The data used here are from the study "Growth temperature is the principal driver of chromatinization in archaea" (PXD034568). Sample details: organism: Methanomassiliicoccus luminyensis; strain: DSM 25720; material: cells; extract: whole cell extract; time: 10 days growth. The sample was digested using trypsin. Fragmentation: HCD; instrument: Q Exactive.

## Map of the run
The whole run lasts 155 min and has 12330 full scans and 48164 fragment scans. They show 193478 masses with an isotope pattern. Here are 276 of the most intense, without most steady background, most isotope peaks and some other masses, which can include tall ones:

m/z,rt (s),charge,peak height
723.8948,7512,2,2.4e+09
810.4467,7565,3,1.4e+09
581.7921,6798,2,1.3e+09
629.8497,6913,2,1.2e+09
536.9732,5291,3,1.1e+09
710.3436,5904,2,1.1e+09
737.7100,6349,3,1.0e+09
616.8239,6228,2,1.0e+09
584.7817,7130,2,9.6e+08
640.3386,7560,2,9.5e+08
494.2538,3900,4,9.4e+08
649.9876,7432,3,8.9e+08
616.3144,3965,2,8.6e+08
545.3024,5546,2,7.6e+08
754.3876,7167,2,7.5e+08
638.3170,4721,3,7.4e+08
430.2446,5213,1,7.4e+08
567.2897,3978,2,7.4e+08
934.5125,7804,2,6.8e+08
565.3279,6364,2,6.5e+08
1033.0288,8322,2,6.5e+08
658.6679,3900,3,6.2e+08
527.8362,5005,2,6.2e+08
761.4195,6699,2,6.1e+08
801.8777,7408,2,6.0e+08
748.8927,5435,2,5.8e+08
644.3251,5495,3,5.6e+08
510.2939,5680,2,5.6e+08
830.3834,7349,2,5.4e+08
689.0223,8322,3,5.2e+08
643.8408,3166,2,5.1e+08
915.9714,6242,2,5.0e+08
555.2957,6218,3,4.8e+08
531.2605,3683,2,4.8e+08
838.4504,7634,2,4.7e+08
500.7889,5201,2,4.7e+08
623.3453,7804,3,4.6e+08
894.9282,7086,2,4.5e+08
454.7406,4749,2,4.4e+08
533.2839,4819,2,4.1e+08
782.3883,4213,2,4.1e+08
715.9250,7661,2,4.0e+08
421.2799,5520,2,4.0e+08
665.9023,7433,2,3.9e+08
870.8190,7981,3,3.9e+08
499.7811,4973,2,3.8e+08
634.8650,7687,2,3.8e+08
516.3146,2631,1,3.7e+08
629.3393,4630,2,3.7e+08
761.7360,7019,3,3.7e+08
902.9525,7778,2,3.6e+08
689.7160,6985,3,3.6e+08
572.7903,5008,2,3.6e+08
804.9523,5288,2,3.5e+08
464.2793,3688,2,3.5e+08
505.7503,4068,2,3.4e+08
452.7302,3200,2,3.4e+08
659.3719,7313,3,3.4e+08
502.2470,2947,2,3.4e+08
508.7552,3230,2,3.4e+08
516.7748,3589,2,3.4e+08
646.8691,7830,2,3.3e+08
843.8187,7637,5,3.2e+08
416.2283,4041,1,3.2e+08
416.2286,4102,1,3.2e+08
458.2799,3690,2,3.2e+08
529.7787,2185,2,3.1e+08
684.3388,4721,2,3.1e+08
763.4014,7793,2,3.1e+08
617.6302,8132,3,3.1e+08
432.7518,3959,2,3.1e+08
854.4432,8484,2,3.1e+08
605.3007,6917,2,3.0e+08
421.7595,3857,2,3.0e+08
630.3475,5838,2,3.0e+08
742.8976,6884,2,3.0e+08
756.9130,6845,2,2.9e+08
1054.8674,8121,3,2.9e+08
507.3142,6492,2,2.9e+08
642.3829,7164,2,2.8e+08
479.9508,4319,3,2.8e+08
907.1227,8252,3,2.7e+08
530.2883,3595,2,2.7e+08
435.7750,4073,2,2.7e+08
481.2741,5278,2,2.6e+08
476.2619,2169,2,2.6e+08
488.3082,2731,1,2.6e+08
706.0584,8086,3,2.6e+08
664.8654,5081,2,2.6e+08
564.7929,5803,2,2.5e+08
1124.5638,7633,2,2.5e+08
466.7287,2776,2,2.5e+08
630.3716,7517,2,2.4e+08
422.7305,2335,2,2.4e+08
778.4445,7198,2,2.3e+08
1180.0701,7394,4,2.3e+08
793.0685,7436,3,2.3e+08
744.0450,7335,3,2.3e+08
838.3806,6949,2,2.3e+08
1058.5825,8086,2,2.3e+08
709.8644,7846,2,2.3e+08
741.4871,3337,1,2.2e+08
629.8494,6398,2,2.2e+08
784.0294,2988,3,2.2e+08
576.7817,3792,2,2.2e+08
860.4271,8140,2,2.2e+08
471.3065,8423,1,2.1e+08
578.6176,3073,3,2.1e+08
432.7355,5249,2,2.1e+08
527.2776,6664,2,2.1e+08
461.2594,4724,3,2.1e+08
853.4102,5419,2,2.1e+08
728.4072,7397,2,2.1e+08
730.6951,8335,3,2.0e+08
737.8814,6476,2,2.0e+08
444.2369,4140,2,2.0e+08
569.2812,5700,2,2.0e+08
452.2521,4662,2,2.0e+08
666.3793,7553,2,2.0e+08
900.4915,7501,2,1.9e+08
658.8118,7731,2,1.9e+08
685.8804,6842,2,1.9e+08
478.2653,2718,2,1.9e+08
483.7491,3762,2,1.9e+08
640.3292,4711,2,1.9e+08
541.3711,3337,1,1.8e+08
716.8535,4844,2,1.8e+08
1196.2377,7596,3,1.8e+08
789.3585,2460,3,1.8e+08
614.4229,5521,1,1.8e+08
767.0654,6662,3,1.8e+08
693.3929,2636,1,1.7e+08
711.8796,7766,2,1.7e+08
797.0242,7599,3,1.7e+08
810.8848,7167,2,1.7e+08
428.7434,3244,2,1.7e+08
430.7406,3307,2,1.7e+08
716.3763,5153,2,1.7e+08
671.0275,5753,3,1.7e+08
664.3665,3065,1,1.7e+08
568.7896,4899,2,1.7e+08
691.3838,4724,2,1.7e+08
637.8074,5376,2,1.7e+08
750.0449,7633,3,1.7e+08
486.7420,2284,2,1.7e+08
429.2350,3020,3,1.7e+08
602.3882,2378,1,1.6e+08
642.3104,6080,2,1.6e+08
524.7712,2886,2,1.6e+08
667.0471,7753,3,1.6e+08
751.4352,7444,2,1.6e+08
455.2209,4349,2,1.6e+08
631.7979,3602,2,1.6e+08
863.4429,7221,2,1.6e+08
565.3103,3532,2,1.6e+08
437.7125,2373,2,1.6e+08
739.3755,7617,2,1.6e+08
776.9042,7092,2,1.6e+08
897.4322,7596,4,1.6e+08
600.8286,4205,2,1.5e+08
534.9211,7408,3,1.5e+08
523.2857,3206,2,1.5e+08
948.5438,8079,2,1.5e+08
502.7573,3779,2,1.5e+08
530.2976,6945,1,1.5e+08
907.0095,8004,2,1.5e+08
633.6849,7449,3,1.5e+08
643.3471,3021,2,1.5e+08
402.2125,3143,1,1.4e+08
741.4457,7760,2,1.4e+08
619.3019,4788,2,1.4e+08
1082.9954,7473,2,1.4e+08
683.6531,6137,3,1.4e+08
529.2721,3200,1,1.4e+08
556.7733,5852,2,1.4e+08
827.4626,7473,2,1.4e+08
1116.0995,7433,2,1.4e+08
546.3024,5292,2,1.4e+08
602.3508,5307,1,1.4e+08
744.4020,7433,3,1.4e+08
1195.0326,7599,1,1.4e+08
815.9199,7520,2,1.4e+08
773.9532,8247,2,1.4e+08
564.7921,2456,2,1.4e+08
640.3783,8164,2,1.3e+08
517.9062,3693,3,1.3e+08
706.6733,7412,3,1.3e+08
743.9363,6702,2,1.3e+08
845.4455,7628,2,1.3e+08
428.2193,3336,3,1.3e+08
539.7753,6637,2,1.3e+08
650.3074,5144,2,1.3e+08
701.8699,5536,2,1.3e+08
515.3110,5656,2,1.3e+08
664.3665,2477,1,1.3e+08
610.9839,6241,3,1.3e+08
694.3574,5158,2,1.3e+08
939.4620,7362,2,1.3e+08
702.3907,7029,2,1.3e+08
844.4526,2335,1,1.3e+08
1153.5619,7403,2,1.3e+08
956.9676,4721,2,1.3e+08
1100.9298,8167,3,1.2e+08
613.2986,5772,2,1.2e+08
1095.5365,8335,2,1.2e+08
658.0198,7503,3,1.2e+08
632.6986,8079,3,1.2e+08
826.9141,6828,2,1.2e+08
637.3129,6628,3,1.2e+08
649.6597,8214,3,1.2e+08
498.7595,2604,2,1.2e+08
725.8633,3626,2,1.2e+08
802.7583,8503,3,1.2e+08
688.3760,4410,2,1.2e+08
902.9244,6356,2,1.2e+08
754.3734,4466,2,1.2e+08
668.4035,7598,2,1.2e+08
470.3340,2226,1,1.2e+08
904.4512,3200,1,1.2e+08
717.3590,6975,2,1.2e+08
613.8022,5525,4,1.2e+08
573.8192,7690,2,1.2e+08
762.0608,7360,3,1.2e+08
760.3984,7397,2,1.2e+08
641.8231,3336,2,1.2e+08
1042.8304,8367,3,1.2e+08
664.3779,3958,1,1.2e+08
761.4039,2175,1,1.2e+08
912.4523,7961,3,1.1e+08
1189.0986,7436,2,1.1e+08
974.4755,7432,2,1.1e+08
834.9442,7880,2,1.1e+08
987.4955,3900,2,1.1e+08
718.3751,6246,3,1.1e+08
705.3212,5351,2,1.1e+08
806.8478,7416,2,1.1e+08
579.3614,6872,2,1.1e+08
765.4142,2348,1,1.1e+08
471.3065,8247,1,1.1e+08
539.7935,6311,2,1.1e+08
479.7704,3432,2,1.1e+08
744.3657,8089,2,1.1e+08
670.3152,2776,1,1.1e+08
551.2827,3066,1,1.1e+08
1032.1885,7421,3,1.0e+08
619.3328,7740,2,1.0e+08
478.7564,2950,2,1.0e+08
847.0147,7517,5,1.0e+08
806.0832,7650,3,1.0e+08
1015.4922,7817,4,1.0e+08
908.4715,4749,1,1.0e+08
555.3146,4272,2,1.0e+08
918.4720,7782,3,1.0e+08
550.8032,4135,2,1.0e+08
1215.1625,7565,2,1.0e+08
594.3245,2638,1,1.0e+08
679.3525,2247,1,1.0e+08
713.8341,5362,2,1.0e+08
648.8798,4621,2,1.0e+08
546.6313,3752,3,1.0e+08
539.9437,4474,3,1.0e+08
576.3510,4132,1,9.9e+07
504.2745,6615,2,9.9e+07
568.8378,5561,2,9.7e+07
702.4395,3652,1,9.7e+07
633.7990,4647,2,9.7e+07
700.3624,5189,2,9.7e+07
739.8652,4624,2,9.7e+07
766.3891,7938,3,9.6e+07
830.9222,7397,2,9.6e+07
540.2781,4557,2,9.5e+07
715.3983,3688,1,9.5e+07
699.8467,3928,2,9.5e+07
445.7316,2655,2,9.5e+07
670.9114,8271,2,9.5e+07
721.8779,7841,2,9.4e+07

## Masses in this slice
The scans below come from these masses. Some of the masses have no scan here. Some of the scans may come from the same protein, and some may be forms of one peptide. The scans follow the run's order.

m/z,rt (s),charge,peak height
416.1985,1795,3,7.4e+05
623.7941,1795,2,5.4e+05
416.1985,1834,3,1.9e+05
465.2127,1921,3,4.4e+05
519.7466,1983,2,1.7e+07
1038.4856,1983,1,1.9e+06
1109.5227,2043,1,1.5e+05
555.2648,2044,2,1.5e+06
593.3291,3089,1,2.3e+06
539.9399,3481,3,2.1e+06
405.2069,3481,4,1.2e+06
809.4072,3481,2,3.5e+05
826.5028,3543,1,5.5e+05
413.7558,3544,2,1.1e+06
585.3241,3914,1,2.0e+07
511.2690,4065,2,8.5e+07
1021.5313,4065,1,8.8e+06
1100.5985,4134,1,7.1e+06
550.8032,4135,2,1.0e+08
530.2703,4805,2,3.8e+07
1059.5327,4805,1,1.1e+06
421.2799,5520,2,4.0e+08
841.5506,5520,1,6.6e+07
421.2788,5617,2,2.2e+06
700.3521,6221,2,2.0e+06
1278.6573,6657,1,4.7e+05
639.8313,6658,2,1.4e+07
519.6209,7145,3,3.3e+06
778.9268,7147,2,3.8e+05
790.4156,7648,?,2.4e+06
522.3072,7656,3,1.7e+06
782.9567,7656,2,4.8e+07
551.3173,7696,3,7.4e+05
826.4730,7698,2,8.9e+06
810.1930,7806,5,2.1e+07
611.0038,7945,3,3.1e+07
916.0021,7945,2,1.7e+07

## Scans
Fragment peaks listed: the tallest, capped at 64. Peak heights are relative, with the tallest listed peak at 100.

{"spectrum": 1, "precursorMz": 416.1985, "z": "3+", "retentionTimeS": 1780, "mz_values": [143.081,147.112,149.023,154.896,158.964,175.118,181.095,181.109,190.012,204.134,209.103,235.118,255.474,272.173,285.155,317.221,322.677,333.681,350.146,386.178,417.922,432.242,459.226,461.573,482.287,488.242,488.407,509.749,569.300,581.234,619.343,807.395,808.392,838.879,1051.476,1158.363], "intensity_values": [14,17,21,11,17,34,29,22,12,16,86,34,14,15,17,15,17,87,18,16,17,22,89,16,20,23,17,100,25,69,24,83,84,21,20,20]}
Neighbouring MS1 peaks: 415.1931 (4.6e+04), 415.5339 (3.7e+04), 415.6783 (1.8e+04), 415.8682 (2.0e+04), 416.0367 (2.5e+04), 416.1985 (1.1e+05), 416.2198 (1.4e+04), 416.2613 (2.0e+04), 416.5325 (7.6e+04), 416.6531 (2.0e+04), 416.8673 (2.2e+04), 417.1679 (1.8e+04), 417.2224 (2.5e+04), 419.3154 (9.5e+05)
Matched peaks:
  147.112 y1
  181.109 a2
  204.134 y2
  209.103 b2
  285.155 y5^2
  317.221 y3
  333.681 y6^2
  350.146 internal DPH
  432.242 y4
  569.300 y5
  581.234 b6
Peptide: HAAEGDPHDIGK
Probability: 0.99
Protein: Methanol methyltransferase corrinoid protein (MMINT_02810, R9T4P1, Methanomassiliicoccus intestinalis)

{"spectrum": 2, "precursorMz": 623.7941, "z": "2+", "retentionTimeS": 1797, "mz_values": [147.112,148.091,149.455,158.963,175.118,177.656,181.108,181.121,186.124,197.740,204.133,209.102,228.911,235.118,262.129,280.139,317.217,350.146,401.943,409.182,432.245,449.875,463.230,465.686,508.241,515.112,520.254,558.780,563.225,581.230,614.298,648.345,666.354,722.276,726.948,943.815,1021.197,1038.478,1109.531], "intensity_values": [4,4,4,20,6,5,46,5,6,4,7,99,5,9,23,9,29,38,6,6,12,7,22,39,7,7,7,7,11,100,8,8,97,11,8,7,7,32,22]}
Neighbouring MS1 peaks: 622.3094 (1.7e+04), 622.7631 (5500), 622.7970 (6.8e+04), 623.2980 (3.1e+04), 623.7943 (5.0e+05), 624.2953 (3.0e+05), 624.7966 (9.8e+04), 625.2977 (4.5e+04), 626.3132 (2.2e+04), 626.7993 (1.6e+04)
The same neutral mass as scan 1, at another charge and at about the same time. Shared peaks include that scan's b2, b6, y1, y2, y3 and y4.
Matched peaks:
  147.112 y1
  181.108 a2
  186.124 y2-H2O
  204.133 y2
  209.102 b2
  235.118 internal PH
  262.129 b3-H2O
  280.139 b3
  317.217 y3
  350.146 internal DPH
  409.182 b4
  432.245 y4
  463.230 internal PHDI
  465.686 b9^2
  581.230 b6
  648.345 y6-H2O
  666.354 y6
  1038.478 y10
Peptide: HAAEGDPHDIGK
Probability: 0.99
Protein: Methanol methyltransferase corrinoid protein (MMINT_02810, R9T4P1, Methanomassiliicoccus intestinalis)

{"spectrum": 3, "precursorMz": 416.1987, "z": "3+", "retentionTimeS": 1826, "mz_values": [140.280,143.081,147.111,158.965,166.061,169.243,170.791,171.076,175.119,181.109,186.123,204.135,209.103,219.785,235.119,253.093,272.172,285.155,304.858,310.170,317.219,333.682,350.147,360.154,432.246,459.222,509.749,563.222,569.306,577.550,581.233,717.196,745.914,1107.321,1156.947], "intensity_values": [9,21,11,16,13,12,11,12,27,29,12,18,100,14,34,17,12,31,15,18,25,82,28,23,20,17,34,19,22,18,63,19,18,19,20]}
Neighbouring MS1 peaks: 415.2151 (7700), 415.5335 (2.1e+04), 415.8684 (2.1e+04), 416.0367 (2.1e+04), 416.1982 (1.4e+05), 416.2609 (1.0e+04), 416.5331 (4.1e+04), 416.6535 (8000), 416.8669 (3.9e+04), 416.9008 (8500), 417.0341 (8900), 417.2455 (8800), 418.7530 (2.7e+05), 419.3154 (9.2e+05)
Same precursor as scan 1. Shared peaks include scan 1's b6, y1, y2, y3, y4, y5, y5^2 and y6^2.
Matched peaks:
  143.081 internal AA
  147.111 y1
  181.109 a2
  186.123 y2-H2O
  204.135 y2
  209.103 b2
  235.119 internal PH
  253.093 internal HD
  285.155 y5^2
  317.219 y3
  333.682 y6^2
  350.147 internal DPH
  432.246 y4
  563.222 b6-H2O
  569.306 y5
  581.233 b6
Peptide: HAAEGDPHDIGK
Probability: 0.99
Protein: Methanol methyltransferase corrinoid protein (MMINT_02810, R9T4P1, Methanomassiliicoccus intestinalis)

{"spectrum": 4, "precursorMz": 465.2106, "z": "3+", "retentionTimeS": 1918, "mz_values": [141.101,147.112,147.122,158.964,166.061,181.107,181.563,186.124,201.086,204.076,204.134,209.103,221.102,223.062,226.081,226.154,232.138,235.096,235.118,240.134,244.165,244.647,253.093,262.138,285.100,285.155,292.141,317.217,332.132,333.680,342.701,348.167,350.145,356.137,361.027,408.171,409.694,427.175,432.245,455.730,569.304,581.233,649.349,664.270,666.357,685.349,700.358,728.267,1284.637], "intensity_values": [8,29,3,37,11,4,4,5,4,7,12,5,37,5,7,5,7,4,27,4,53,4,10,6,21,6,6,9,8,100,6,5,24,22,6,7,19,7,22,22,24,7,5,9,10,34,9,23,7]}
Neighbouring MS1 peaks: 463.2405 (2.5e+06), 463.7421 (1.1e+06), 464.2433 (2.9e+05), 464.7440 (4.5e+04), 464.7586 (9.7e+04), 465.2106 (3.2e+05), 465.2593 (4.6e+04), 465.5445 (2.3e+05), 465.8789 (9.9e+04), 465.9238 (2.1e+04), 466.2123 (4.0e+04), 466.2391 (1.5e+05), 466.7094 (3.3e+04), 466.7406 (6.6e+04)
Relative to scan 3, this peptide measures about 147.04 Da heavier. Recurring here: that scan's y1, y2, y3, y4, y5, y5^2 and y6^2. Shifted by that mass: that scan's b2 to 356.137 (b3 here), b6 to 728.267 (b7 here).
Matched peaks:
  147.112 y1
  186.124 y2-H2O
  204.134 y2
  221.102 b2-CH4SO
  285.100 b2
  285.155 y5^2
  292.141 b3-CH4SO
  317.217 y3
  333.680 y6^2
  350.145 internal DPH
  356.137 b3
  427.175 b4
  432.245 y4
  569.304 y5
  664.270 b7-CH4SO
  666.357 y6
  728.267 b7
Peptide: M(+15.99)HAAEGDPHDIGK
Probability: 0.98
Protein: Methanol methyltransferase corrinoid protein (MMINT_02810, R9T4P1, Methanomassiliicoccus intestinalis)

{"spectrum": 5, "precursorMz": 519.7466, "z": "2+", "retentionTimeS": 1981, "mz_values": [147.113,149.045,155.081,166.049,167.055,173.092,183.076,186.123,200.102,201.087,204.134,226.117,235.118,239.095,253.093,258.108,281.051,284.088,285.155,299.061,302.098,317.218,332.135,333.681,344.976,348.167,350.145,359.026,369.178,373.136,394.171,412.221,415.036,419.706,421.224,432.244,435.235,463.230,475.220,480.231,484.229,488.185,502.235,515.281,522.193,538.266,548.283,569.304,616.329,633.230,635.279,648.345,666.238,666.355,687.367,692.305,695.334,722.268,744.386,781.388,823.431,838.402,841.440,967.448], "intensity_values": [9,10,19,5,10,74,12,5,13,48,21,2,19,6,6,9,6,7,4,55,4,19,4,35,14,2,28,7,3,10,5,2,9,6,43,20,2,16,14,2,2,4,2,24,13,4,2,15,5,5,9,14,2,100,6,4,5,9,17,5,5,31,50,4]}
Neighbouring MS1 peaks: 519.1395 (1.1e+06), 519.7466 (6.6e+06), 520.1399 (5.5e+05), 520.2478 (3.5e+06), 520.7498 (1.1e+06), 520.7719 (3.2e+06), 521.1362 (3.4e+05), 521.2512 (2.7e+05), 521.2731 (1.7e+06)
Against scan 2, this peptide measures about 208.10 Da lighter. Recurring here: that scan's y1, y2, y3, y4 and y6. Moved by the same mass: scan 2's b4 to 201.087 (b2 here), b6 to 373.136 (b4 here).
Matched peaks:
  147.113 y1
  173.092 a2
  183.076 b2-H2O
  186.123 y2-H2O
  201.087 b2
  204.134 y2
  235.118 internal PH
  253.093 internal HD
  258.108 b3
  284.088 internal EGD-H2O
  285.155 y5^2
  302.098 internal EGD
  317.218 y3
  333.681 y6^2
  350.145 internal DPH
  373.136 b4
  419.706 y8^2
  432.244 y4
  463.230 internal PHDI
  475.220 y9-H2O^2
  484.229 y9^2
  569.304 y5
  648.345 y6-H2O
  666.355 y6
  722.268 b7
  781.388 y7
  838.402 y8
  967.448 y9
Peptide: AEGDPHDIGK
Probability: 0.99
Protein: Methanol methyltransferase corrinoid protein (MMINT_02810, R9T4P1, Methanomassiliicoccus intestinalis)

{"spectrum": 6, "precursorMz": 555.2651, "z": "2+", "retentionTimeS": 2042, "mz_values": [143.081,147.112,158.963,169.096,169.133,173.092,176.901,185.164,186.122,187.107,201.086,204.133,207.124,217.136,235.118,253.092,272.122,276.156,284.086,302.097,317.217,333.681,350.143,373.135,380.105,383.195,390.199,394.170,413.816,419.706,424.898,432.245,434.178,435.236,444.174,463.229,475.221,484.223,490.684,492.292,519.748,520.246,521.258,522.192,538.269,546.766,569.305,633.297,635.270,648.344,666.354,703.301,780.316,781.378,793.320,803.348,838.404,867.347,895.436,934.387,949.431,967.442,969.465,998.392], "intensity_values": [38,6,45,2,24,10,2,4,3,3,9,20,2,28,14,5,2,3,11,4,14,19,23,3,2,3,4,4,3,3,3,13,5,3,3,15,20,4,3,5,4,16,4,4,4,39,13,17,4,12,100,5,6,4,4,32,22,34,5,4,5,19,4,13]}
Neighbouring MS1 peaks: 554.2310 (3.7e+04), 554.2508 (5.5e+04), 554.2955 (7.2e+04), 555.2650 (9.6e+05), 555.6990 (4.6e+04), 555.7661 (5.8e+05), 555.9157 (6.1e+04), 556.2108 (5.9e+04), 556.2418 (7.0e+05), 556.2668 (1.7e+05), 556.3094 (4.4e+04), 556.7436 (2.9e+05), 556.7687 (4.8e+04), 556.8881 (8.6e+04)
Against scan 5, this peptide measures about 71.04 Da heavier. Recurring here: that scan's y5, y6, y6^2, y7, y8, y8^2, y9 and y9^2. Shifted by that mass: scan 5's b2 to 272.122 (b3 here), b4 to 444.174 (b5 here), b7 to 793.320 (b8 here).
Matched peaks:
  143.081 b2
  147.112 y1
  173.092 internal AE-CO
  186.122 y2-H2O
  187.107 y2-NH3
  201.086 internal AE
  204.133 y2
  207.124 internal PH-CO
  235.118 internal PH
  253.092 internal HD
  272.122 b3
  284.086 internal EGD-H2O
  302.097 internal EGD
  317.217 y3
  333.681 y6^2
  350.143 internal DPH
  373.135 internal AEGD
  419.706 y8^2
  432.245 y4
  444.174 b5
  463.229 internal PHDI
  475.221 y9-H2O^2
  484.223 y9^2
  519.748 y10^2
  520.246 internal PHDIG
  569.305 y5
  648.344 y6-H2O
  666.354 y6
  781.378 y7
  793.320 b8
  838.404 y8
  949.431 y9-H2O
  967.442 y9
Peptide: AAEGDPHDIGK
Probability: 0.99
Protein: Methanol methyltransferase corrinoid protein (MMINT_02810, R9T4P1, Methanomassiliicoccus intestinalis)

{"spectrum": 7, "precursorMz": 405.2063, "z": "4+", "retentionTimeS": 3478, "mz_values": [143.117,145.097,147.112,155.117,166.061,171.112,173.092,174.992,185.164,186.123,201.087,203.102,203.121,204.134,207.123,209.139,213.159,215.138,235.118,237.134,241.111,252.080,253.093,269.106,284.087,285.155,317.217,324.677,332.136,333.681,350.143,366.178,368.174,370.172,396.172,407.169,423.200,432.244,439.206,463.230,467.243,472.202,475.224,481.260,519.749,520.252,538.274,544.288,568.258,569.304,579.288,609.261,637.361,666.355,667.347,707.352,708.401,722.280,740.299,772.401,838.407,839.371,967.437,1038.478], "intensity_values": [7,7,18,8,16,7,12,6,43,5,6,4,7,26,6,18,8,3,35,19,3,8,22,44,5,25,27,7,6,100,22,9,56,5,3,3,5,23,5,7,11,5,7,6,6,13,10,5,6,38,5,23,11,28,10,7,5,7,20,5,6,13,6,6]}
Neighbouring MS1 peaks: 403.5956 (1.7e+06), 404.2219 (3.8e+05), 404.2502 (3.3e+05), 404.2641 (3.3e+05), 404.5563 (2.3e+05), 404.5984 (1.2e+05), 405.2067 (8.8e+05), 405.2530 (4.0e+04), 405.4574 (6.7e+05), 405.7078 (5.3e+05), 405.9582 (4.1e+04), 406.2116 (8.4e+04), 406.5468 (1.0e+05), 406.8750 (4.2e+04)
Relative to scan 5, the neutral mass is about 579.32 Da heavier. Recurring here: that scan's y3, y4, y5, y5^2, y6, y6^2, y8 and y9.
Matched peaks:
  143.117 internal VA-CO
  147.112 y1
  171.112 internal VA
  173.092 internal AE-CO
  185.164 a2
  186.123 y2-H2O
  201.087 internal AE
  204.134 y2
  207.123 internal PH-CO
  209.139 internal HV-CO
  213.159 b2
  235.118 internal PH
  237.134 internal HV
  241.111 internal MH-CO
  253.093 internal HD
  269.106 internal MH
  285.155 y5^2
  317.217 y3
  324.677 y6-H2O^2
  333.681 y6^2
  350.143 internal DPH
  366.178 internal HDI
  368.174 internal VMH
  407.169 internal GDPH
  423.200 internal HDIG
  432.244 y4
  463.230 internal PHDI
  467.243 internal VMHV
  475.224 y9-H2O^2
  481.260 b4
  519.749 y10^2
  520.252 internal PHDIG
  569.304 y5
  666.355 y6
  838.407 y8
  967.437 y9
  1038.478 y10
Peptide: IVMHVAEGDPHDIGK
Probability: 0.99
Protein: a variant or close relative of Methanol methyltransferase corrinoid protein (MMINT_02810, R9T4P1, Methanomassiliicoccus intestinalis)

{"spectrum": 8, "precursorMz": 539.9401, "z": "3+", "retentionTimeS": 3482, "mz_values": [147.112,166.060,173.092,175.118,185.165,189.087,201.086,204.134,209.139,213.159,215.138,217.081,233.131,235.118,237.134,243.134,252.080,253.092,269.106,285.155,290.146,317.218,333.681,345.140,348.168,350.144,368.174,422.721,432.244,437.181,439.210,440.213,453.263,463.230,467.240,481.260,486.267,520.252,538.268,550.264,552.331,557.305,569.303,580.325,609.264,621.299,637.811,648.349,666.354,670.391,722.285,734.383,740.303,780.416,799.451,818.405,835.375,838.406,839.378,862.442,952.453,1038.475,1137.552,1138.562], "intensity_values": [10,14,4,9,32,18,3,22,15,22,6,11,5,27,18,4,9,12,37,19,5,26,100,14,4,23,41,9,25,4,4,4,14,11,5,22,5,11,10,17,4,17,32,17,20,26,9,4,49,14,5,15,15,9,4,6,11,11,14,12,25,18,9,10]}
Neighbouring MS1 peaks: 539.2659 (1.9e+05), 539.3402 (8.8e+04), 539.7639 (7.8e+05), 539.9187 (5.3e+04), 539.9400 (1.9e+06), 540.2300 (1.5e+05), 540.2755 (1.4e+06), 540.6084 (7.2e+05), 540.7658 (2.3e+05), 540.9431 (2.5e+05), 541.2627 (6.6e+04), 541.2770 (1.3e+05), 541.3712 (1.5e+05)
The same neutral mass as scan 7, at another charge and at about the same time. Shared peaks include that scan's y3, y4, y5, y5^2, y6, y6^2, y8 and y10.
Matched peaks:
  147.112 y1
  173.092 internal AE-CO
  185.165 a2
  201.086 internal AE
  204.134 y2
  209.139 internal HV-CO
  213.159 b2
  235.118 internal PH
  237.134 internal HV
  253.092 internal HD
  269.106 internal MH
  285.155 y5^2
  317.218 y3
  333.681 y6^2
  350.144 internal DPH
  368.174 internal VMH
  432.244 y4
  439.210 internal MHVA
  453.263 a4
  463.230 internal PHDI
  467.240 internal VMHV
  481.260 b4
  520.252 internal PHDIG
  552.331 a5
  569.303 y5
  580.325 b5
  637.811 y12^2
  648.349 y6-H2O
  666.354 y6
  838.406 y8
  952.453 b9
  1038.475 y10
  1137.552 y11
  1138.562 y11 M+1
Peptide: IVMHVAEGDPHDIGK
Probability: 0.99
Protein: a variant or close relative of Methanol methyltransferase corrinoid protein (MMINT_02810, R9T4P1, Methanomassiliicoccus intestinalis)

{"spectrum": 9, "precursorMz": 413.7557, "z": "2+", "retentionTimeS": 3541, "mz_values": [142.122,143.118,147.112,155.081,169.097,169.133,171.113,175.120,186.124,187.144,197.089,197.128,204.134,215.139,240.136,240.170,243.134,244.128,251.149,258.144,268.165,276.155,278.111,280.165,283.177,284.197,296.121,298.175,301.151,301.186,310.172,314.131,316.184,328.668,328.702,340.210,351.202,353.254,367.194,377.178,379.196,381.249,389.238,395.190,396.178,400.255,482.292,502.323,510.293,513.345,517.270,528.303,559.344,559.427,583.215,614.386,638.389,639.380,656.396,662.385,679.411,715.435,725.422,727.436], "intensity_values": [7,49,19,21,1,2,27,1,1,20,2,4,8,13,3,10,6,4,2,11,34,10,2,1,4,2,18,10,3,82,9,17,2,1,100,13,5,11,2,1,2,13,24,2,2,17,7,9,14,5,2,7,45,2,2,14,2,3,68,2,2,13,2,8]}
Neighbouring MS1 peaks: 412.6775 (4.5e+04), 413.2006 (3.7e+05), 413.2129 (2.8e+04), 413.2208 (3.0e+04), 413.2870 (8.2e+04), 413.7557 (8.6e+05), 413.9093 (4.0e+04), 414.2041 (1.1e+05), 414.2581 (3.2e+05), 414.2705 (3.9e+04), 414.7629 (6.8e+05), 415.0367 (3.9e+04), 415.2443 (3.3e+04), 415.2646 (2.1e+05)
Matched peaks:
  143.118 a2
  147.112 y1
  155.081 internal PG
  169.097 internal AP
  171.113 b2
  215.139 internal LE-CO
  240.170 a3
  243.134 internal LE
  258.144 y2-H2O
  268.165 b3
  276.155 y2
  284.197 internal GIL
  328.702 y6^2
  381.249 internal PGIL
  389.238 y3
  502.323 y4
  510.293 internal PGILE
  559.344 y5
  638.389 y6-H2O
  656.396 y6
  662.385 b7-H2O
  727.436 y7
Peptide: VAPGILEK
Probability: 0.99
Protein: 3-isopropylmalate dehydrogenase (MMINT_13360, R9T6V5, Methanomassiliicoccus intestinalis)

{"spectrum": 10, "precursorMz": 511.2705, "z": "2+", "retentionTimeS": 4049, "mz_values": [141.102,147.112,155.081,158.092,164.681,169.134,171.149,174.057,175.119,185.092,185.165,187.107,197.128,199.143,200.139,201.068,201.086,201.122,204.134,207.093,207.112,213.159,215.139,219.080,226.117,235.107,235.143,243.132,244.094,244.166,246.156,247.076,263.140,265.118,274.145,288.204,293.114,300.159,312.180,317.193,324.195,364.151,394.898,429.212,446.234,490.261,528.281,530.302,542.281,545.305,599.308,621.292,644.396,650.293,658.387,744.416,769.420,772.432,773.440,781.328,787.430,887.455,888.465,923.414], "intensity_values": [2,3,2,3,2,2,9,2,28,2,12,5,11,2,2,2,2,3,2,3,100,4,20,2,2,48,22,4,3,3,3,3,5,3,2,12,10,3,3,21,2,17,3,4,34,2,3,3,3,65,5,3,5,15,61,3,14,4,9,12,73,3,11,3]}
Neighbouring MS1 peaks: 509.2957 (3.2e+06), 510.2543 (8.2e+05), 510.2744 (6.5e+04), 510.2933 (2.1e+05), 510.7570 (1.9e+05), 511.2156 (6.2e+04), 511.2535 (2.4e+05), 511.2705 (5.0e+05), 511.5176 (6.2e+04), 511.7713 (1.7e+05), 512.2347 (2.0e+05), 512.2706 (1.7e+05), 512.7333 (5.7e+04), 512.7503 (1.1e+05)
Matched peaks:
  158.092 y1-NH3
  175.119 y1
  185.165 internal IV-CO
  201.086 internal EA
  207.112 a2
  213.159 internal IV
  215.139 internal EI-CO
  235.107 b2
  243.132 internal EI
  246.156 y2
  265.118 internal YE-CO
  293.114 internal YE
  317.193 y3
  364.151 b3
  429.212 y4-NH3
  446.234 y4
  528.281 y5-NH3
  545.305 y5
  658.387 y6
  769.420 y7-H2O
  787.430 y7
Peptide: AYEIVEAAR
Probability: 0.99
Protein: Large ribosomal subunit protein eL8 (rpl7ae, R9TCL4, Methanomassiliicoccus intestinalis)

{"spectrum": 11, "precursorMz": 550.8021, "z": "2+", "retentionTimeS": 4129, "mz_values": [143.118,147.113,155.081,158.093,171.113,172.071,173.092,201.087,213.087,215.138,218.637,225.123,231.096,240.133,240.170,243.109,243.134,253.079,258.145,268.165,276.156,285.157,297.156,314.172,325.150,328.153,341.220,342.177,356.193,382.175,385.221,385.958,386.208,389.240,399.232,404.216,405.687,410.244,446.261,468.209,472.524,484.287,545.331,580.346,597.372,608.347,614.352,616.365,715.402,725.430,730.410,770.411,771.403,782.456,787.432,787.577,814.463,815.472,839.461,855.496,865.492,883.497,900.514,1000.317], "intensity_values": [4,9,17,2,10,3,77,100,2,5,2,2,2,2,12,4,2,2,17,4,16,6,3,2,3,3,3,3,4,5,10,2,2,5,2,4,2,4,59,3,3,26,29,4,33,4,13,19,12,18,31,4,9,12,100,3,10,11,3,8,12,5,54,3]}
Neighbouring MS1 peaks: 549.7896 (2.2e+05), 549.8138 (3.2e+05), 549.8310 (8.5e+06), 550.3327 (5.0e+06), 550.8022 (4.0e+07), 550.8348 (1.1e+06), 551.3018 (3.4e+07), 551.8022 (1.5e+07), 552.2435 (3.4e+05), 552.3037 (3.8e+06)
Matched peaks:
  143.118 internal LG-CO
  147.113 y1
  171.113 internal LG
  172.071 internal GN
  173.092 a2
  201.087 b2
  215.138 internal EL-CO
  225.123 internal EL-H2O
  243.109 internal GNA
  243.134 internal EL
  258.145 y2-H2O
  276.156 y2
  285.157 internal LGN
  314.172 b3
  341.220 internal AVGL
  342.177 internal GNAV
  356.193 internal LGNA
  389.240 y3
  446.261 y4
  468.209 b5-NH3
  545.331 y5
  616.365 y6
  730.410 y7
  770.411 y8-NH3
  787.432 y8
  883.497 y9-NH3
  900.514 y9
Peptide: AELGNAVGLEK
Probability: 0.99
Protein: Large ribosomal subunit protein eL8 (rpl7ae, R9TCL4, Methanomassiliicoccus intestinalis)

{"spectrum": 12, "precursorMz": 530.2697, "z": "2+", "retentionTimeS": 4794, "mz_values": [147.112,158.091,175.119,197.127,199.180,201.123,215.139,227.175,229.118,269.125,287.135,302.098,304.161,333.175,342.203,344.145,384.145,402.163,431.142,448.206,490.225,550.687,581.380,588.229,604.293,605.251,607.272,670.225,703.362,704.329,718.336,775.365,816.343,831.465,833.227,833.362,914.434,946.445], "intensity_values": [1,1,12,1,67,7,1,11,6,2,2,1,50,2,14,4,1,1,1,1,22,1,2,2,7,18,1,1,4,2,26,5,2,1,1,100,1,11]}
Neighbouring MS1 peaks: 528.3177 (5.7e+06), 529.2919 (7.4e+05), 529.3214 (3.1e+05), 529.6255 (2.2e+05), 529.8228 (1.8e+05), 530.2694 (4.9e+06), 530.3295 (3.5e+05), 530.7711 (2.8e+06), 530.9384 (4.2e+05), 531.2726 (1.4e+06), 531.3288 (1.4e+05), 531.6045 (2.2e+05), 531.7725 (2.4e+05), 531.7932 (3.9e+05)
Matched peaks:
  158.091 y1-NH3
  175.119 y1
  199.180 a2
  201.123 internal ID-CO
  227.175 b2
  229.118 internal ID
  287.135 y2-NH3
  302.098 internal DAD
  304.161 y2
  342.203 b3
  344.145 internal DLD
  402.163 y3-NH3
  431.142 internal DADE
  490.225 y4
  588.229 y5-NH3
  605.251 y5
  718.336 y6
  816.343 y7-NH3
  833.362 y7
  946.445 y8
Peptide: LIDLDADER
Probability: 0.99
Protein: Small ribosomal subunit protein uS10 (rps10p, R9T7V2, Methanomassiliicoccus intestinalis)

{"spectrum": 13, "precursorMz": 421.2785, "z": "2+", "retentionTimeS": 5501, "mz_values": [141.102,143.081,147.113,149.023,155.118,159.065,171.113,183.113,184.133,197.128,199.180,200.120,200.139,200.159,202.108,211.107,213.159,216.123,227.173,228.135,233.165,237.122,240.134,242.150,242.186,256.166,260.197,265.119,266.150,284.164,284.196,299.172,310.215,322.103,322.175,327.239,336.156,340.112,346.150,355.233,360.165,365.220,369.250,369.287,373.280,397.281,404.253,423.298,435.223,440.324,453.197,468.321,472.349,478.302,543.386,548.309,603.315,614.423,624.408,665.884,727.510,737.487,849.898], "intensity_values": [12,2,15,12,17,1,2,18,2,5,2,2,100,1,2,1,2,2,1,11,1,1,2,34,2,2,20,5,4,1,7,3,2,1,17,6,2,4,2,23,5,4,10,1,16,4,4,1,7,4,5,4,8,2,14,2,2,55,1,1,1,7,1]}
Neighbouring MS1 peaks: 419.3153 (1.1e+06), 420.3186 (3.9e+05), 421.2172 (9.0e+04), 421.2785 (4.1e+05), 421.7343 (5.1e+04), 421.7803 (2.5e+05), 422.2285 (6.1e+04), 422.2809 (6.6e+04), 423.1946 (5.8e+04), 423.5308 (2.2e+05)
Matched peaks:
  143.081 internal AA
  147.113 y1
  171.113 internal AV
  199.180 internal LL-CO
  200.139 a2
  211.107 b2-NH3
  213.159 internal VL
  227.173 internal LL
  228.135 b2
  242.150 internal AAV
  242.186 y2-H2O
  256.166 internal IAA
  260.197 y2
  284.196 internal AVL
  299.172 b3
  355.233 internal IAAV
  373.280 y3
  397.281 internal AVLL
  472.349 y4
  543.386 y5
  614.423 y6
  727.510 y7
Peptide: NIAAVLLK
Probability: 0.99
Protein: Methanol methyltransferase corrinoid protein (MMINT_02810, R9T4P1, Methanomassiliicoccus intestinalis)

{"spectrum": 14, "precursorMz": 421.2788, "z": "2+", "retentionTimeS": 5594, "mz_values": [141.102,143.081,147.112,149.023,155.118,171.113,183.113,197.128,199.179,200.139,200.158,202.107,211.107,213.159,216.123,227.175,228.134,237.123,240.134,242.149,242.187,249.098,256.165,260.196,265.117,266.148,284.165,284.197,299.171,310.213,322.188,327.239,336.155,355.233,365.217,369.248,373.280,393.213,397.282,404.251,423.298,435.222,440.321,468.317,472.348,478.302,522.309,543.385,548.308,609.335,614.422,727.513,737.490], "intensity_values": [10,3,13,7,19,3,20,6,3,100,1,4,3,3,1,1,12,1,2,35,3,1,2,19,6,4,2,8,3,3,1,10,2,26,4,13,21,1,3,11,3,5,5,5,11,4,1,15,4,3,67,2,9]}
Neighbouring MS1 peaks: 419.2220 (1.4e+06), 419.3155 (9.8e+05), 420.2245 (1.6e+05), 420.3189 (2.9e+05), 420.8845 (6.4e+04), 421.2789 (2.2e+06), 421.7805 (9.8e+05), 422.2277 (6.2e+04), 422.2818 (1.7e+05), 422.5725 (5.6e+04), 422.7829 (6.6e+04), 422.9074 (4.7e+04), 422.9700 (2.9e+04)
Same precursor as scan 13, but 2 min later. The peaks in common include that scan's b2, b3, y1, y2, y3, y4, y5 and y6.
Matched peaks:
  143.081 internal AA
  147.112 y1
  171.113 internal AV
  199.179 internal LL-CO
  200.139 a2
  211.107 b2-NH3
  213.159 internal VL
  227.175 internal LL
  228.134 b2
  242.149 internal AAV
  242.187 y2-H2O
  256.165 internal IAA
  260.196 y2
  284.197 internal AVL
  299.171 b3
  355.233 internal IAAV
  373.280 y3
  397.282 internal AVLL
  472.348 y4
  543.385 y5
  614.422 y6
Peptide: NIAAVLLK
Probability: 0.99
Protein: Methanol methyltransferase corrinoid protein (MMINT_02810, R9T4P1, Methanomassiliicoccus intestinalis)

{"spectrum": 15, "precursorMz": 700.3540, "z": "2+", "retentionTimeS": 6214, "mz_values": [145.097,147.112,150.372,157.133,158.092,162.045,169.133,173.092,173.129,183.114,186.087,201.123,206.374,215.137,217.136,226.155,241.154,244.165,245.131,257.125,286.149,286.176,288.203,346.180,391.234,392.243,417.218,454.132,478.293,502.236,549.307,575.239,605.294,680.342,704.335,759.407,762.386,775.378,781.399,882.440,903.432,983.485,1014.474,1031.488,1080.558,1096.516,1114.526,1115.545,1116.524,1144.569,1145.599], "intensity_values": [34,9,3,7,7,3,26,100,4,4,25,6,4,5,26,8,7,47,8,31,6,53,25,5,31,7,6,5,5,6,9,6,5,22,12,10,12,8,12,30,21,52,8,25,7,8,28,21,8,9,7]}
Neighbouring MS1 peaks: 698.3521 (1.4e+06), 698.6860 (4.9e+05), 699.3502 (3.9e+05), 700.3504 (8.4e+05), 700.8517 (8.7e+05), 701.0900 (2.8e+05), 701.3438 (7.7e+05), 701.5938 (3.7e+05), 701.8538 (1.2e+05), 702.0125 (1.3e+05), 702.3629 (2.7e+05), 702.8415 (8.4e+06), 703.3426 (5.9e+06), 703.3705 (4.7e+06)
Matched peaks:
  145.097 a2
  147.112 y1
  173.092 b2
  217.136 internal LM-CO
  226.155 y2-H2O
  244.165 y2
  245.131 internal LM
  286.176 b3
  346.180 internal LMT
  391.234 y3
  417.218 b4
  549.307 y5
  680.342 y6
  781.399 y7
  882.440 y8
  983.485 y9
  1096.516 y10-H2O
  1114.526 y10
Peptide: TALMTTTMSAFPK
Probability: 0.99
Protein: a variant or close relative of Methanol methyltransferase corrinoid protein (MMINT_02810, R9T4P1, Methanomassiliicoccus intestinalis)

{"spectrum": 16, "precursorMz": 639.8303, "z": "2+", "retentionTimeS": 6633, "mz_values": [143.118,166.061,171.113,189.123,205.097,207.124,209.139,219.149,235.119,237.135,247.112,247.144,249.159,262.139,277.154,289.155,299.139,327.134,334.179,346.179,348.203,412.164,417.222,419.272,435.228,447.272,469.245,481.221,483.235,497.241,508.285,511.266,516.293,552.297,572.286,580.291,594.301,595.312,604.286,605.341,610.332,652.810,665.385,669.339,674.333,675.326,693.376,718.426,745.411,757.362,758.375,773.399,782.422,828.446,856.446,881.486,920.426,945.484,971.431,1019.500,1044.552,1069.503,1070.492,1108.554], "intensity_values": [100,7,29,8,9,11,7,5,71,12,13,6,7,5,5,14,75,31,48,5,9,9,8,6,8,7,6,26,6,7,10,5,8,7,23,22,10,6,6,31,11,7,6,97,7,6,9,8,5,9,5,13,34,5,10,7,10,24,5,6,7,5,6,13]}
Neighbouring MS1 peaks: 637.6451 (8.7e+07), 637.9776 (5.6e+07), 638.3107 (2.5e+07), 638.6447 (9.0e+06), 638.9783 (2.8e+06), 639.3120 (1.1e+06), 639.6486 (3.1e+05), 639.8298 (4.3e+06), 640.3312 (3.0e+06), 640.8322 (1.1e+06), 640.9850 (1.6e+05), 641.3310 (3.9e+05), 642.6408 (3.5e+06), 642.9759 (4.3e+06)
Matched peaks:
  143.118 a2
  171.113 b2
  189.123 y2
  207.124 internal PH-CO
  209.139 internal HV-CO
  235.119 internal PH
  237.135 internal HV
  247.112 internal VM(+15.99)
  249.159 internal IY-CO
  277.154 internal IY
  299.139 internal YY-CO
  327.134 internal YY
  334.179 b3
  346.179 internal VM(+15.99)V
  348.203 internal LPH
  435.228 y4
  447.272 internal LPHV
  469.245 a4
  481.221 internal PHVM(+15.99)
  497.241 b4
  508.285 y5-CH4SO
  511.266 internal YLPH
  572.286 y5
  580.291 internal PHVM(+15.99)V
  595.312 b10^2
  605.341 y6-CH4SO
  610.332 b5
  669.339 y6
  718.426 y7-CH4SO
  782.422 y7
  881.486 y8-CH4SO
  945.484 y8
  1044.552 y9-CH4SO
  1108.554 y9
Peptide: GIYYLPHVM(+15.99)VA
Probability: 0.99
Protein: Methanol methyltransferase corrinoid protein (MMINT_02810, R9T4P1, Methanomassiliicoccus intestinalis)

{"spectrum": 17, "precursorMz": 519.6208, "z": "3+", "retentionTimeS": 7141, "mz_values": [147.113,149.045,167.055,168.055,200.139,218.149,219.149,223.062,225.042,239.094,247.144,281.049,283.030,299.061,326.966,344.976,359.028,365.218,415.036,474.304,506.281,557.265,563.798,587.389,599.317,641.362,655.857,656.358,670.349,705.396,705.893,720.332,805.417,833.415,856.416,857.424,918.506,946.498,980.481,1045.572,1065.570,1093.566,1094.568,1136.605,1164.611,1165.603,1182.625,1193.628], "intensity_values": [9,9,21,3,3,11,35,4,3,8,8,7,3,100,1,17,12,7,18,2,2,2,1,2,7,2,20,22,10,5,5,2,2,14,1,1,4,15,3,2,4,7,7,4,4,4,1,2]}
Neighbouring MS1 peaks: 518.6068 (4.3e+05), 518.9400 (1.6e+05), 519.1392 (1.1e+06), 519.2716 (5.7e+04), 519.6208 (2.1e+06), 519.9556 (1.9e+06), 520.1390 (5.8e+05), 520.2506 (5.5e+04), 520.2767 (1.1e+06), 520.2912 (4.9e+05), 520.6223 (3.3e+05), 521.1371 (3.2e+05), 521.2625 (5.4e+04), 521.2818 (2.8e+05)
Matched peaks:
  147.113 y1
  200.139 y2-H2O
  218.149 y2
  219.149 a2
  247.144 b2
  365.218 y3
  506.281 y8^2
  563.798 y9^2
  599.317 y10^2
  641.362 y5
  655.857 y11^2
  656.358 y11^2 M+1
  670.349 b11^2
  705.396 y12^2
  705.893 y12^2 M+1
Peptide: FVIADRVDYLFAK
Probability: 0.99
Protein: 7-carboxy-7-deazaguanine synthase (queE, R9T6U3, Methanomassiliicoccus intestinalis)

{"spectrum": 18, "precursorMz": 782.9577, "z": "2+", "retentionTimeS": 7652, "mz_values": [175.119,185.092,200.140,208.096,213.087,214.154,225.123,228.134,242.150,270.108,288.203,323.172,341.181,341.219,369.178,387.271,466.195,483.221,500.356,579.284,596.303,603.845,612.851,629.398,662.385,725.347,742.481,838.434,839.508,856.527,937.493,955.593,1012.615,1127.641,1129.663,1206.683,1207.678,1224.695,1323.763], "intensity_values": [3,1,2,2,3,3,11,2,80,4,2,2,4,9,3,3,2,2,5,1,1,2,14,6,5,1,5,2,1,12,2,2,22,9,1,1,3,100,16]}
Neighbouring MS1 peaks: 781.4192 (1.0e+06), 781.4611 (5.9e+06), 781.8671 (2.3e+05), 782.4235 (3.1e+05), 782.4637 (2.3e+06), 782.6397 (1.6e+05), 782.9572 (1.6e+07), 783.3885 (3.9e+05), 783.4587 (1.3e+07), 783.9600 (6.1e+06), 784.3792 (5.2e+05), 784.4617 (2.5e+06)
Matched peaks:
  175.119 y1
  185.092 internal PD-CO
  200.140 internal QV-CO
  213.087 internal PD
  214.154 a2
  225.123 b2-NH3
  228.134 internal QV
  242.150 b2
  270.108 internal PDG
  288.203 y2
  341.219 b3
  369.178 internal VPDG
  387.271 y3
  483.221 internal PDGVN
  500.356 y4
  596.303 internal PDGVNI
  603.845 y11-H2O^2
  612.851 y11^2
  629.398 y5
  662.385 y12^2
  742.481 y6
  856.527 y7
  955.593 y8
  1012.615 y9
  1127.641 y10
  1206.683 y11-H2O
  1207.678 y11-NH3
  1224.695 y11
  1323.763 y12
Peptide: IQVPDGVNIEIVLR
Probability: 0.99
Protein: Small ribosomal subunit protein uS10 (rps10p, R9T7V2, Methanomassiliicoccus intestinalis)

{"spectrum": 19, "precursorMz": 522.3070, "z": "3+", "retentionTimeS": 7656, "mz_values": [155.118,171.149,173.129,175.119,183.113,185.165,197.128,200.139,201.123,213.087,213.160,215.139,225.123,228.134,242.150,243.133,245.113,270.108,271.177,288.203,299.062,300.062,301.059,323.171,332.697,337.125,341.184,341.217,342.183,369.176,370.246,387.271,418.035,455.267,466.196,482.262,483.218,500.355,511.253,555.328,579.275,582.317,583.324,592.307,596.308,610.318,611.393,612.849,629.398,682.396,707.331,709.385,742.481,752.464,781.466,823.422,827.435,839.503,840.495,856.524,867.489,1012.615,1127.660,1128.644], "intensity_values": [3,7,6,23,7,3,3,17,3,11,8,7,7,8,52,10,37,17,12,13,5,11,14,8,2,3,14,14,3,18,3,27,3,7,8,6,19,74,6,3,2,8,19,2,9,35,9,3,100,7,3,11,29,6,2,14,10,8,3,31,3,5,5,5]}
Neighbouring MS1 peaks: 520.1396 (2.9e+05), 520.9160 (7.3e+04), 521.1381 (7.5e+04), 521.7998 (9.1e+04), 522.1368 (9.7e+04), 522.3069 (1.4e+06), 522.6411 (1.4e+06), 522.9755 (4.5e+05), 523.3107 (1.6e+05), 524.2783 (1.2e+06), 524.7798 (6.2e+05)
Same neutral mass as scan 18, at another charge and at about the same time. The peaks in common include scan 18's y2, y3, y4, y5, y6, y7, y9 and y11^2.
Matched peaks:
  175.119 y1
  185.165 internal IV-CO
  197.128 internal VP
  200.139 internal QV-CO
  213.087 internal PD
  213.160 internal IV
  215.139 internal IE-CO
  225.123 b2-NH3
  228.134 internal QV
  242.150 b2
  243.133 internal IE
  270.108 internal PDG
  271.177 y2-NH3
  288.203 y2
  341.217 b3
  369.176 internal VPDG
  370.246 y3-NH3
  387.271 y3
  483.218 internal PDGVN
  500.355 y4
  592.307 b6-H2O
  610.318 b6
  611.393 y5-H2O
  612.849 y11^2
  629.398 y5
  709.385 b7
  742.481 y6
  839.503 y7-NH3
  856.524 y7
  1012.615 y9
Peptide: IQVPDGVNIEIVLR
Probability: 0.99
Protein: Small ribosomal subunit protein uS10 (rps10p, R9T7V2, Methanomassiliicoccus intestinalis)

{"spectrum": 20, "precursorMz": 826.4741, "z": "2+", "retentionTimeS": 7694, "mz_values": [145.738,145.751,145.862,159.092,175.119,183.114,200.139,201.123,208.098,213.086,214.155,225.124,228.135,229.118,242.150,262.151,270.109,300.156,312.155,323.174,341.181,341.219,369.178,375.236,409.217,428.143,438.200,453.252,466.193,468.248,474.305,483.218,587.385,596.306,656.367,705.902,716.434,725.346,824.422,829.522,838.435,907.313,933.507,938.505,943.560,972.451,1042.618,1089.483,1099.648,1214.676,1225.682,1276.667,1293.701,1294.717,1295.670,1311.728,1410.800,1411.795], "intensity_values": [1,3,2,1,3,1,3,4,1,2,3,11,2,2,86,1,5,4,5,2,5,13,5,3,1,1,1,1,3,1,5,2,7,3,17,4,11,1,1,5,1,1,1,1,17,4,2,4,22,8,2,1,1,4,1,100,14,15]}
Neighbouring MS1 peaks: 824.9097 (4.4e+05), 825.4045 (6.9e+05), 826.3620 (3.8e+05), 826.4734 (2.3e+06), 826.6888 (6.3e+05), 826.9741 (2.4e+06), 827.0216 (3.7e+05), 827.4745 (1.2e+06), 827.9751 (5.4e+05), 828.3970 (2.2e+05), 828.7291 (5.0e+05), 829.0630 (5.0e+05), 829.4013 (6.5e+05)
Against scan 18, the neutral mass is about 87.03 Da heavier. The peaks in common include that scan's b2 and b3. Moved by the same mass: that scan's y1 to 262.151 (y2 here), y2 to 375.236 (y3 here), y3 to 474.305 (y4 here), y4 to 587.385 (y5 here), y5 to 716.434 (y6 here).
Matched peaks:
  200.139 internal QV-CO
  213.086 internal PD
  214.155 a2
  225.124 b2-NH3
  228.135 internal QV
  242.150 b2
  262.151 y2
  270.109 internal PDG
  312.155 internal VPD
  341.219 b3
  369.178 internal VPDG
  375.236 y3
  474.305 y4
  483.218 internal PDGVN
  587.385 y5
  596.306 internal PDGVNI
  656.367 y12^2
  705.902 y13^2
  716.434 y6
  829.522 y7
  943.560 y8
  1042.618 y9
  1099.648 y10
  1214.676 y11
  1311.728 y12
  1410.800 y13
  1411.795 y13 M+1
Peptide: IQVPDGVNIEIVLRS
Probability: 0.99
Protein: Small ribosomal subunit protein uS10 (rps10p, R9T7V2, Methanomassiliicoccus intestinalis)

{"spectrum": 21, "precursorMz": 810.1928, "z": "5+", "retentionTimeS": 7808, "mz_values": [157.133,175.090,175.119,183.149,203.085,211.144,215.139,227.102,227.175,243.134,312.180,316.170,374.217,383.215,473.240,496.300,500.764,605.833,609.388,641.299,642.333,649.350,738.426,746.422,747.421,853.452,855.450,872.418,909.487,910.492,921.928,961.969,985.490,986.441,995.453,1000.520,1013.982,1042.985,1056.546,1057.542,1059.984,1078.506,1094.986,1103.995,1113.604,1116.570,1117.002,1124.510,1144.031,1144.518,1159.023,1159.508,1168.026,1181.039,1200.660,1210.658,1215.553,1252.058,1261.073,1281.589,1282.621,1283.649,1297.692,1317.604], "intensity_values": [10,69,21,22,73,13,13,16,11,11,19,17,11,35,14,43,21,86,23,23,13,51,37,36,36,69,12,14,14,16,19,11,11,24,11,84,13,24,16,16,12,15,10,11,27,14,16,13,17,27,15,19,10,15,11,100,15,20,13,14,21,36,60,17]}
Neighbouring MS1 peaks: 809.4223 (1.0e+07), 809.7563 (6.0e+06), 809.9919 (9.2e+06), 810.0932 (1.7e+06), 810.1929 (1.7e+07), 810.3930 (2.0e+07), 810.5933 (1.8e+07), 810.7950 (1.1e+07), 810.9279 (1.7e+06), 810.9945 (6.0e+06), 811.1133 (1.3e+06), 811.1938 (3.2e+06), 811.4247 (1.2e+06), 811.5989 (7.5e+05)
Matched peaks:
  175.090 a2
  175.119 y1
  183.149 internal PI-CO
  203.085 b2
  211.144 internal PI
  215.139 internal IE-CO
  227.175 internal II
  243.134 internal IE
  312.180 y2
  316.170 b3
  383.215 y3
  473.240 internal PLFD
  496.300 y4
  500.764 y8^2
  605.833 y10^2
  609.388 y5
  649.350 y11^2
  738.426 y6
  853.452 y7
  1000.520 y8
  1113.604 y9
  1210.658 y10
  1297.692 y11
Peptide: MAIELVEFHLGPIM(+15.99)DEEGNEYESVSPLFDEIIAHR selected as M+1
Probability: 0.85
Protein: DNA-directed RNA polymerase subunit Rpo3 (rpo3, R9T5Y4, Methanomassiliicoccus intestinalis)

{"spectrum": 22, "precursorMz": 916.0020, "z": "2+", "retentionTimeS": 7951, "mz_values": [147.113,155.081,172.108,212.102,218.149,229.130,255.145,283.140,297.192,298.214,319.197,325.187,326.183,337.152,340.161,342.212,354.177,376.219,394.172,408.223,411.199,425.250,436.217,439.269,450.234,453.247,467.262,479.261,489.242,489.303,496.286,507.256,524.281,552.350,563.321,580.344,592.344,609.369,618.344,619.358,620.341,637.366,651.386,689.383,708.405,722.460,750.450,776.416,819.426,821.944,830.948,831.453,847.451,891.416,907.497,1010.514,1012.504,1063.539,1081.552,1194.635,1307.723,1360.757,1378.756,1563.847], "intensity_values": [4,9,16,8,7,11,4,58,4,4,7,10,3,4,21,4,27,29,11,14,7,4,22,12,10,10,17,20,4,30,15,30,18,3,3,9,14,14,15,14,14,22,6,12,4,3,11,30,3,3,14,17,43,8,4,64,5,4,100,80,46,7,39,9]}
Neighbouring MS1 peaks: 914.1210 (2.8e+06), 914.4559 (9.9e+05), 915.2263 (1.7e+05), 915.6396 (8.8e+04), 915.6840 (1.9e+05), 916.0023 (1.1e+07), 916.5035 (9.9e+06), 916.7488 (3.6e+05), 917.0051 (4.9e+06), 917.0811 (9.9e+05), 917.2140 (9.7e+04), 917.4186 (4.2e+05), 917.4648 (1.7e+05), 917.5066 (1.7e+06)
Matched peaks:
  147.113 y1
  155.081 internal GP
  212.102 internal GPG
  218.149 y2
  283.140 internal PGQ
  297.192 a4
  298.214 internal ALL
  319.197 y3
  325.187 b4
  340.161 internal GPGQ
  354.177 internal PGQA
  376.219 y4
  425.250 a5
  436.217 b5-NH3
  453.247 b5
  467.262 internal PGQAL
  489.303 y5
  496.286 a6
  507.256 b6-NH3
  524.281 b6
  580.344 internal PGQALL
  609.369 a7
  618.344 y6
  619.358 b7-H2O
  620.341 b7-NH3
  637.366 b7
  689.383 y7
  722.460 a8
  750.450 b8
  776.416 y8
  821.944 y17-H2O^2
  830.948 y17^2
  831.453 y17^2 M+1
  847.451 y9
  1010.514 y10
  1063.539 y11-H2O
  1081.552 y11
  1194.635 y12
  1307.723 y13
  1360.757 y14-H2O
  1378.756 y14
  1563.847 y16
Peptide: LGPGQALLAYASAELGTAK
Probability: 0.99
Protein: DNA-directed RNA polymerase subunit Rpo3 (rpo3, R9T5Y4, Methanomassiliicoccus intestinalis)

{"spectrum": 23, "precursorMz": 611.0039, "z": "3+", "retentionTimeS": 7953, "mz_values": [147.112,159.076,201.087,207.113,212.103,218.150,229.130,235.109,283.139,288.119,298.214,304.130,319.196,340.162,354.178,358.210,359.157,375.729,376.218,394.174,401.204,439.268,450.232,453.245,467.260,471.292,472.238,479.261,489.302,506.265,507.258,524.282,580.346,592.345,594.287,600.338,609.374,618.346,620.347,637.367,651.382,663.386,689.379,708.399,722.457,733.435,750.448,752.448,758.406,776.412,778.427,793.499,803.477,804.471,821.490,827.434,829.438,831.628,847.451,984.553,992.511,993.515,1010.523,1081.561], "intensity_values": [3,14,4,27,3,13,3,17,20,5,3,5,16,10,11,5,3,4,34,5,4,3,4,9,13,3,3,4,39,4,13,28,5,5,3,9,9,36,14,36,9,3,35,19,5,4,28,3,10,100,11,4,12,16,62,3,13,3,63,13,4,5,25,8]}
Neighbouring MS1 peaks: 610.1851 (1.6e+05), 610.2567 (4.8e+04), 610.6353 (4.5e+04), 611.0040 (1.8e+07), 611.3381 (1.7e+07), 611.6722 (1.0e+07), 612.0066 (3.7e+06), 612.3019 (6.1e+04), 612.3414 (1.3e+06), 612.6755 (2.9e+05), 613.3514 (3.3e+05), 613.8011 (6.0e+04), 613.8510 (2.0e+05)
Same neutral mass as scan 22, at another charge and at about the same time. Shared peaks include that scan's y4, y5, y6, y7, y8, y9, y10 and y11.
Matched peaks:
  147.112 y1
  159.076 internal AS
  201.087 internal AE
  207.113 internal AY-CO
  212.103 internal GPG
  218.150 y2
  235.109 internal AY
  283.139 internal PGQ
  288.119 internal SAE
  298.214 internal ALL
  319.196 y3
  340.162 internal GPGQ
  354.178 internal PGQA
  358.210 y4-H2O
  359.157 internal ASAE
  376.218 y4
  401.204 internal SAEL
  453.245 b5
  467.260 internal PGQAL
  471.292 y5-H2O
  489.302 y5
  506.265 b6-H2O
  507.258 b6-NH3
  524.282 b6
  580.346 internal PGQALL
  600.338 y6-H2O
  609.374 a7
  618.346 y6
  620.347 b7-NH3
  637.367 b7
  689.379 y7
  722.457 a8
  750.448 b8
  758.406 y8-H2O
  776.412 y8
  803.477 b9-H2O
  804.471 b9-NH3
  821.490 b9
  829.438 y9-H2O
  847.451 y9
  984.553 b10
  992.511 y10-H2O
  993.515 y10-H2O M+1
  1010.523 y10
  1081.561 y11
Peptide: LGPGQALLAYASAELGTAK
Probability: 0.99
Protein: DNA-directed RNA polymerase subunit Rpo3 (rpo3, R9T5Y4, Methanomassiliicoccus intestinalis)

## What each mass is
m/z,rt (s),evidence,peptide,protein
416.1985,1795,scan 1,HAAEGDPHDIGK,Methanol methyltransferase corrinoid protein (R9T4P1)
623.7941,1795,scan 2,HAAEGDPHDIGK,Methanol methyltransferase corrinoid protein (R9T4P1)
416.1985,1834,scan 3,HAAEGDPHDIGK,Methanol methyltransferase corrinoid protein (R9T4P1)
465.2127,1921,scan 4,M(+15.99)HAAEGDPHDIGK,Methanol methyltransferase corrinoid protein (R9T4P1)
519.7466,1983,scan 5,AEGDPHDIGK,Methanol methyltransferase corrinoid protein (R9T4P1)
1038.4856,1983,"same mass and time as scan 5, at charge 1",AEGDPHDIGK,Methanol methyltransferase corrinoid protein (R9T4P1)
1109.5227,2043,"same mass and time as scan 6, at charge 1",AAEGDPHDIGK,Methanol methyltransferase corrinoid protein (R9T4P1)
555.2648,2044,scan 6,AAEGDPHDIGK,Methanol methyltransferase corrinoid protein (R9T4P1)
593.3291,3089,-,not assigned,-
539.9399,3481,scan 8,IVMHVAEGDPHDIGK,a variant or close relative of Methanol methyltransferase corrinoid protein (R9T4P1)
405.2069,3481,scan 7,IVMHVAEGDPHDIGK,a variant or close relative of Methanol methyltransferase corrinoid protein (R9T4P1)
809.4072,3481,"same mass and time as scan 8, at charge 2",IVMHVAEGDPHDIGK,a variant or close relative of Methanol methyltransferase corrinoid protein (R9T4P1)
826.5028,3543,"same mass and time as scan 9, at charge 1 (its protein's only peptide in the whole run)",VAPGILEK,3-isopropylmalate dehydrogenase (R9T6V5) (rests on one peptide)
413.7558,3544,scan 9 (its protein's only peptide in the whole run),VAPGILEK,3-isopropylmalate dehydrogenase (R9T6V5) (rests on one peptide)
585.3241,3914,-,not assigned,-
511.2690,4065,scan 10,AYEIVEAAR,rpl7ae
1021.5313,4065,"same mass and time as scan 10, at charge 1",AYEIVEAAR,rpl7ae
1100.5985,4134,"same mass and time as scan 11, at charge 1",AELGNAVGLEK,rpl7ae
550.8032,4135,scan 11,AELGNAVGLEK,rpl7ae
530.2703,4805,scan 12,LIDLDADER,rps10p
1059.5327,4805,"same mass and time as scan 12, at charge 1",LIDLDADER,rps10p
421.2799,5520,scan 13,NIAAVLLK,Methanol methyltransferase corrinoid protein (R9T4P1)
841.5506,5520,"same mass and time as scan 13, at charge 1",NIAAVLLK,Methanol methyltransferase corrinoid protein (R9T4P1)
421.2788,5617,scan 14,NIAAVLLK,Methanol methyltransferase corrinoid protein (R9T4P1)
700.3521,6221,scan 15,TALMTTTMSAFPK,a variant or close relative of Methanol methyltransferase corrinoid protein (R9T4P1)
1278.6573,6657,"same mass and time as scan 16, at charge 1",GIYYLPHVM(+15.99)VA,Methanol methyltransferase corrinoid protein (R9T4P1)
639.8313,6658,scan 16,GIYYLPHVM(+15.99)VA,Methanol methyltransferase corrinoid protein (R9T4P1)
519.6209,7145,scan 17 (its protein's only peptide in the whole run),FVIADRVDYLFAK,queE (rests on one peptide)
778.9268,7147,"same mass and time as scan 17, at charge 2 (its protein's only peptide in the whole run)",FVIADRVDYLFAK,queE (rests on one peptide)
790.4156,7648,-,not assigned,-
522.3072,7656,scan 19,IQVPDGVNIEIVLR,rps10p
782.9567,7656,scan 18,IQVPDGVNIEIVLR,rps10p
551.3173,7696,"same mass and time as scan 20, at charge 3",IQVPDGVNIEIVLRS,rps10p
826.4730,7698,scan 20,IQVPDGVNIEIVLRS,rps10p
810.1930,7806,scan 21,MAIELVEFHLGPIM(+15.99)DEEGNEYESVSPLFDEIIAHR selected as M+1,rpo3
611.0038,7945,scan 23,LGPGQALLAYASAELGTAK,rpo3
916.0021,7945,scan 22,LGPGQALLAYASAELGTAK,rpo3

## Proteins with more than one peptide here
- Scans 1, 2, 3, 4, 5, 6, 7, 8, 13, 14, 15 and 16: 8 peptides of Methanol methyltransferase corrinoid protein (MMINT_02810, R9T4P1, Methanomassiliicoccus intestinalis) or of its close relatives.
- Scans 10 and 11: 2 peptides of Large ribosomal subunit protein eL8 (rpl7ae, R9TCL4, Methanomassiliicoccus intestinalis). These scans cover residues 19-27 and 84-94 of its 123 residues.
- Scans 12, 18, 19 and 20: 3 peptides of Small ribosomal subunit protein uS10 (rps10p, R9T7V2, Methanomassiliicoccus intestinalis). These scans cover residues 73-81 and 89-103 of its 103 residues.
- Scans 21, 22 and 23: 2 peptides of DNA-directed RNA polymerase subunit Rpo3 (rpo3, R9T5Y4, Methanomassiliicoccus intestinalis). These scans cover residues 39-73 and 141-159 of its 278 residues.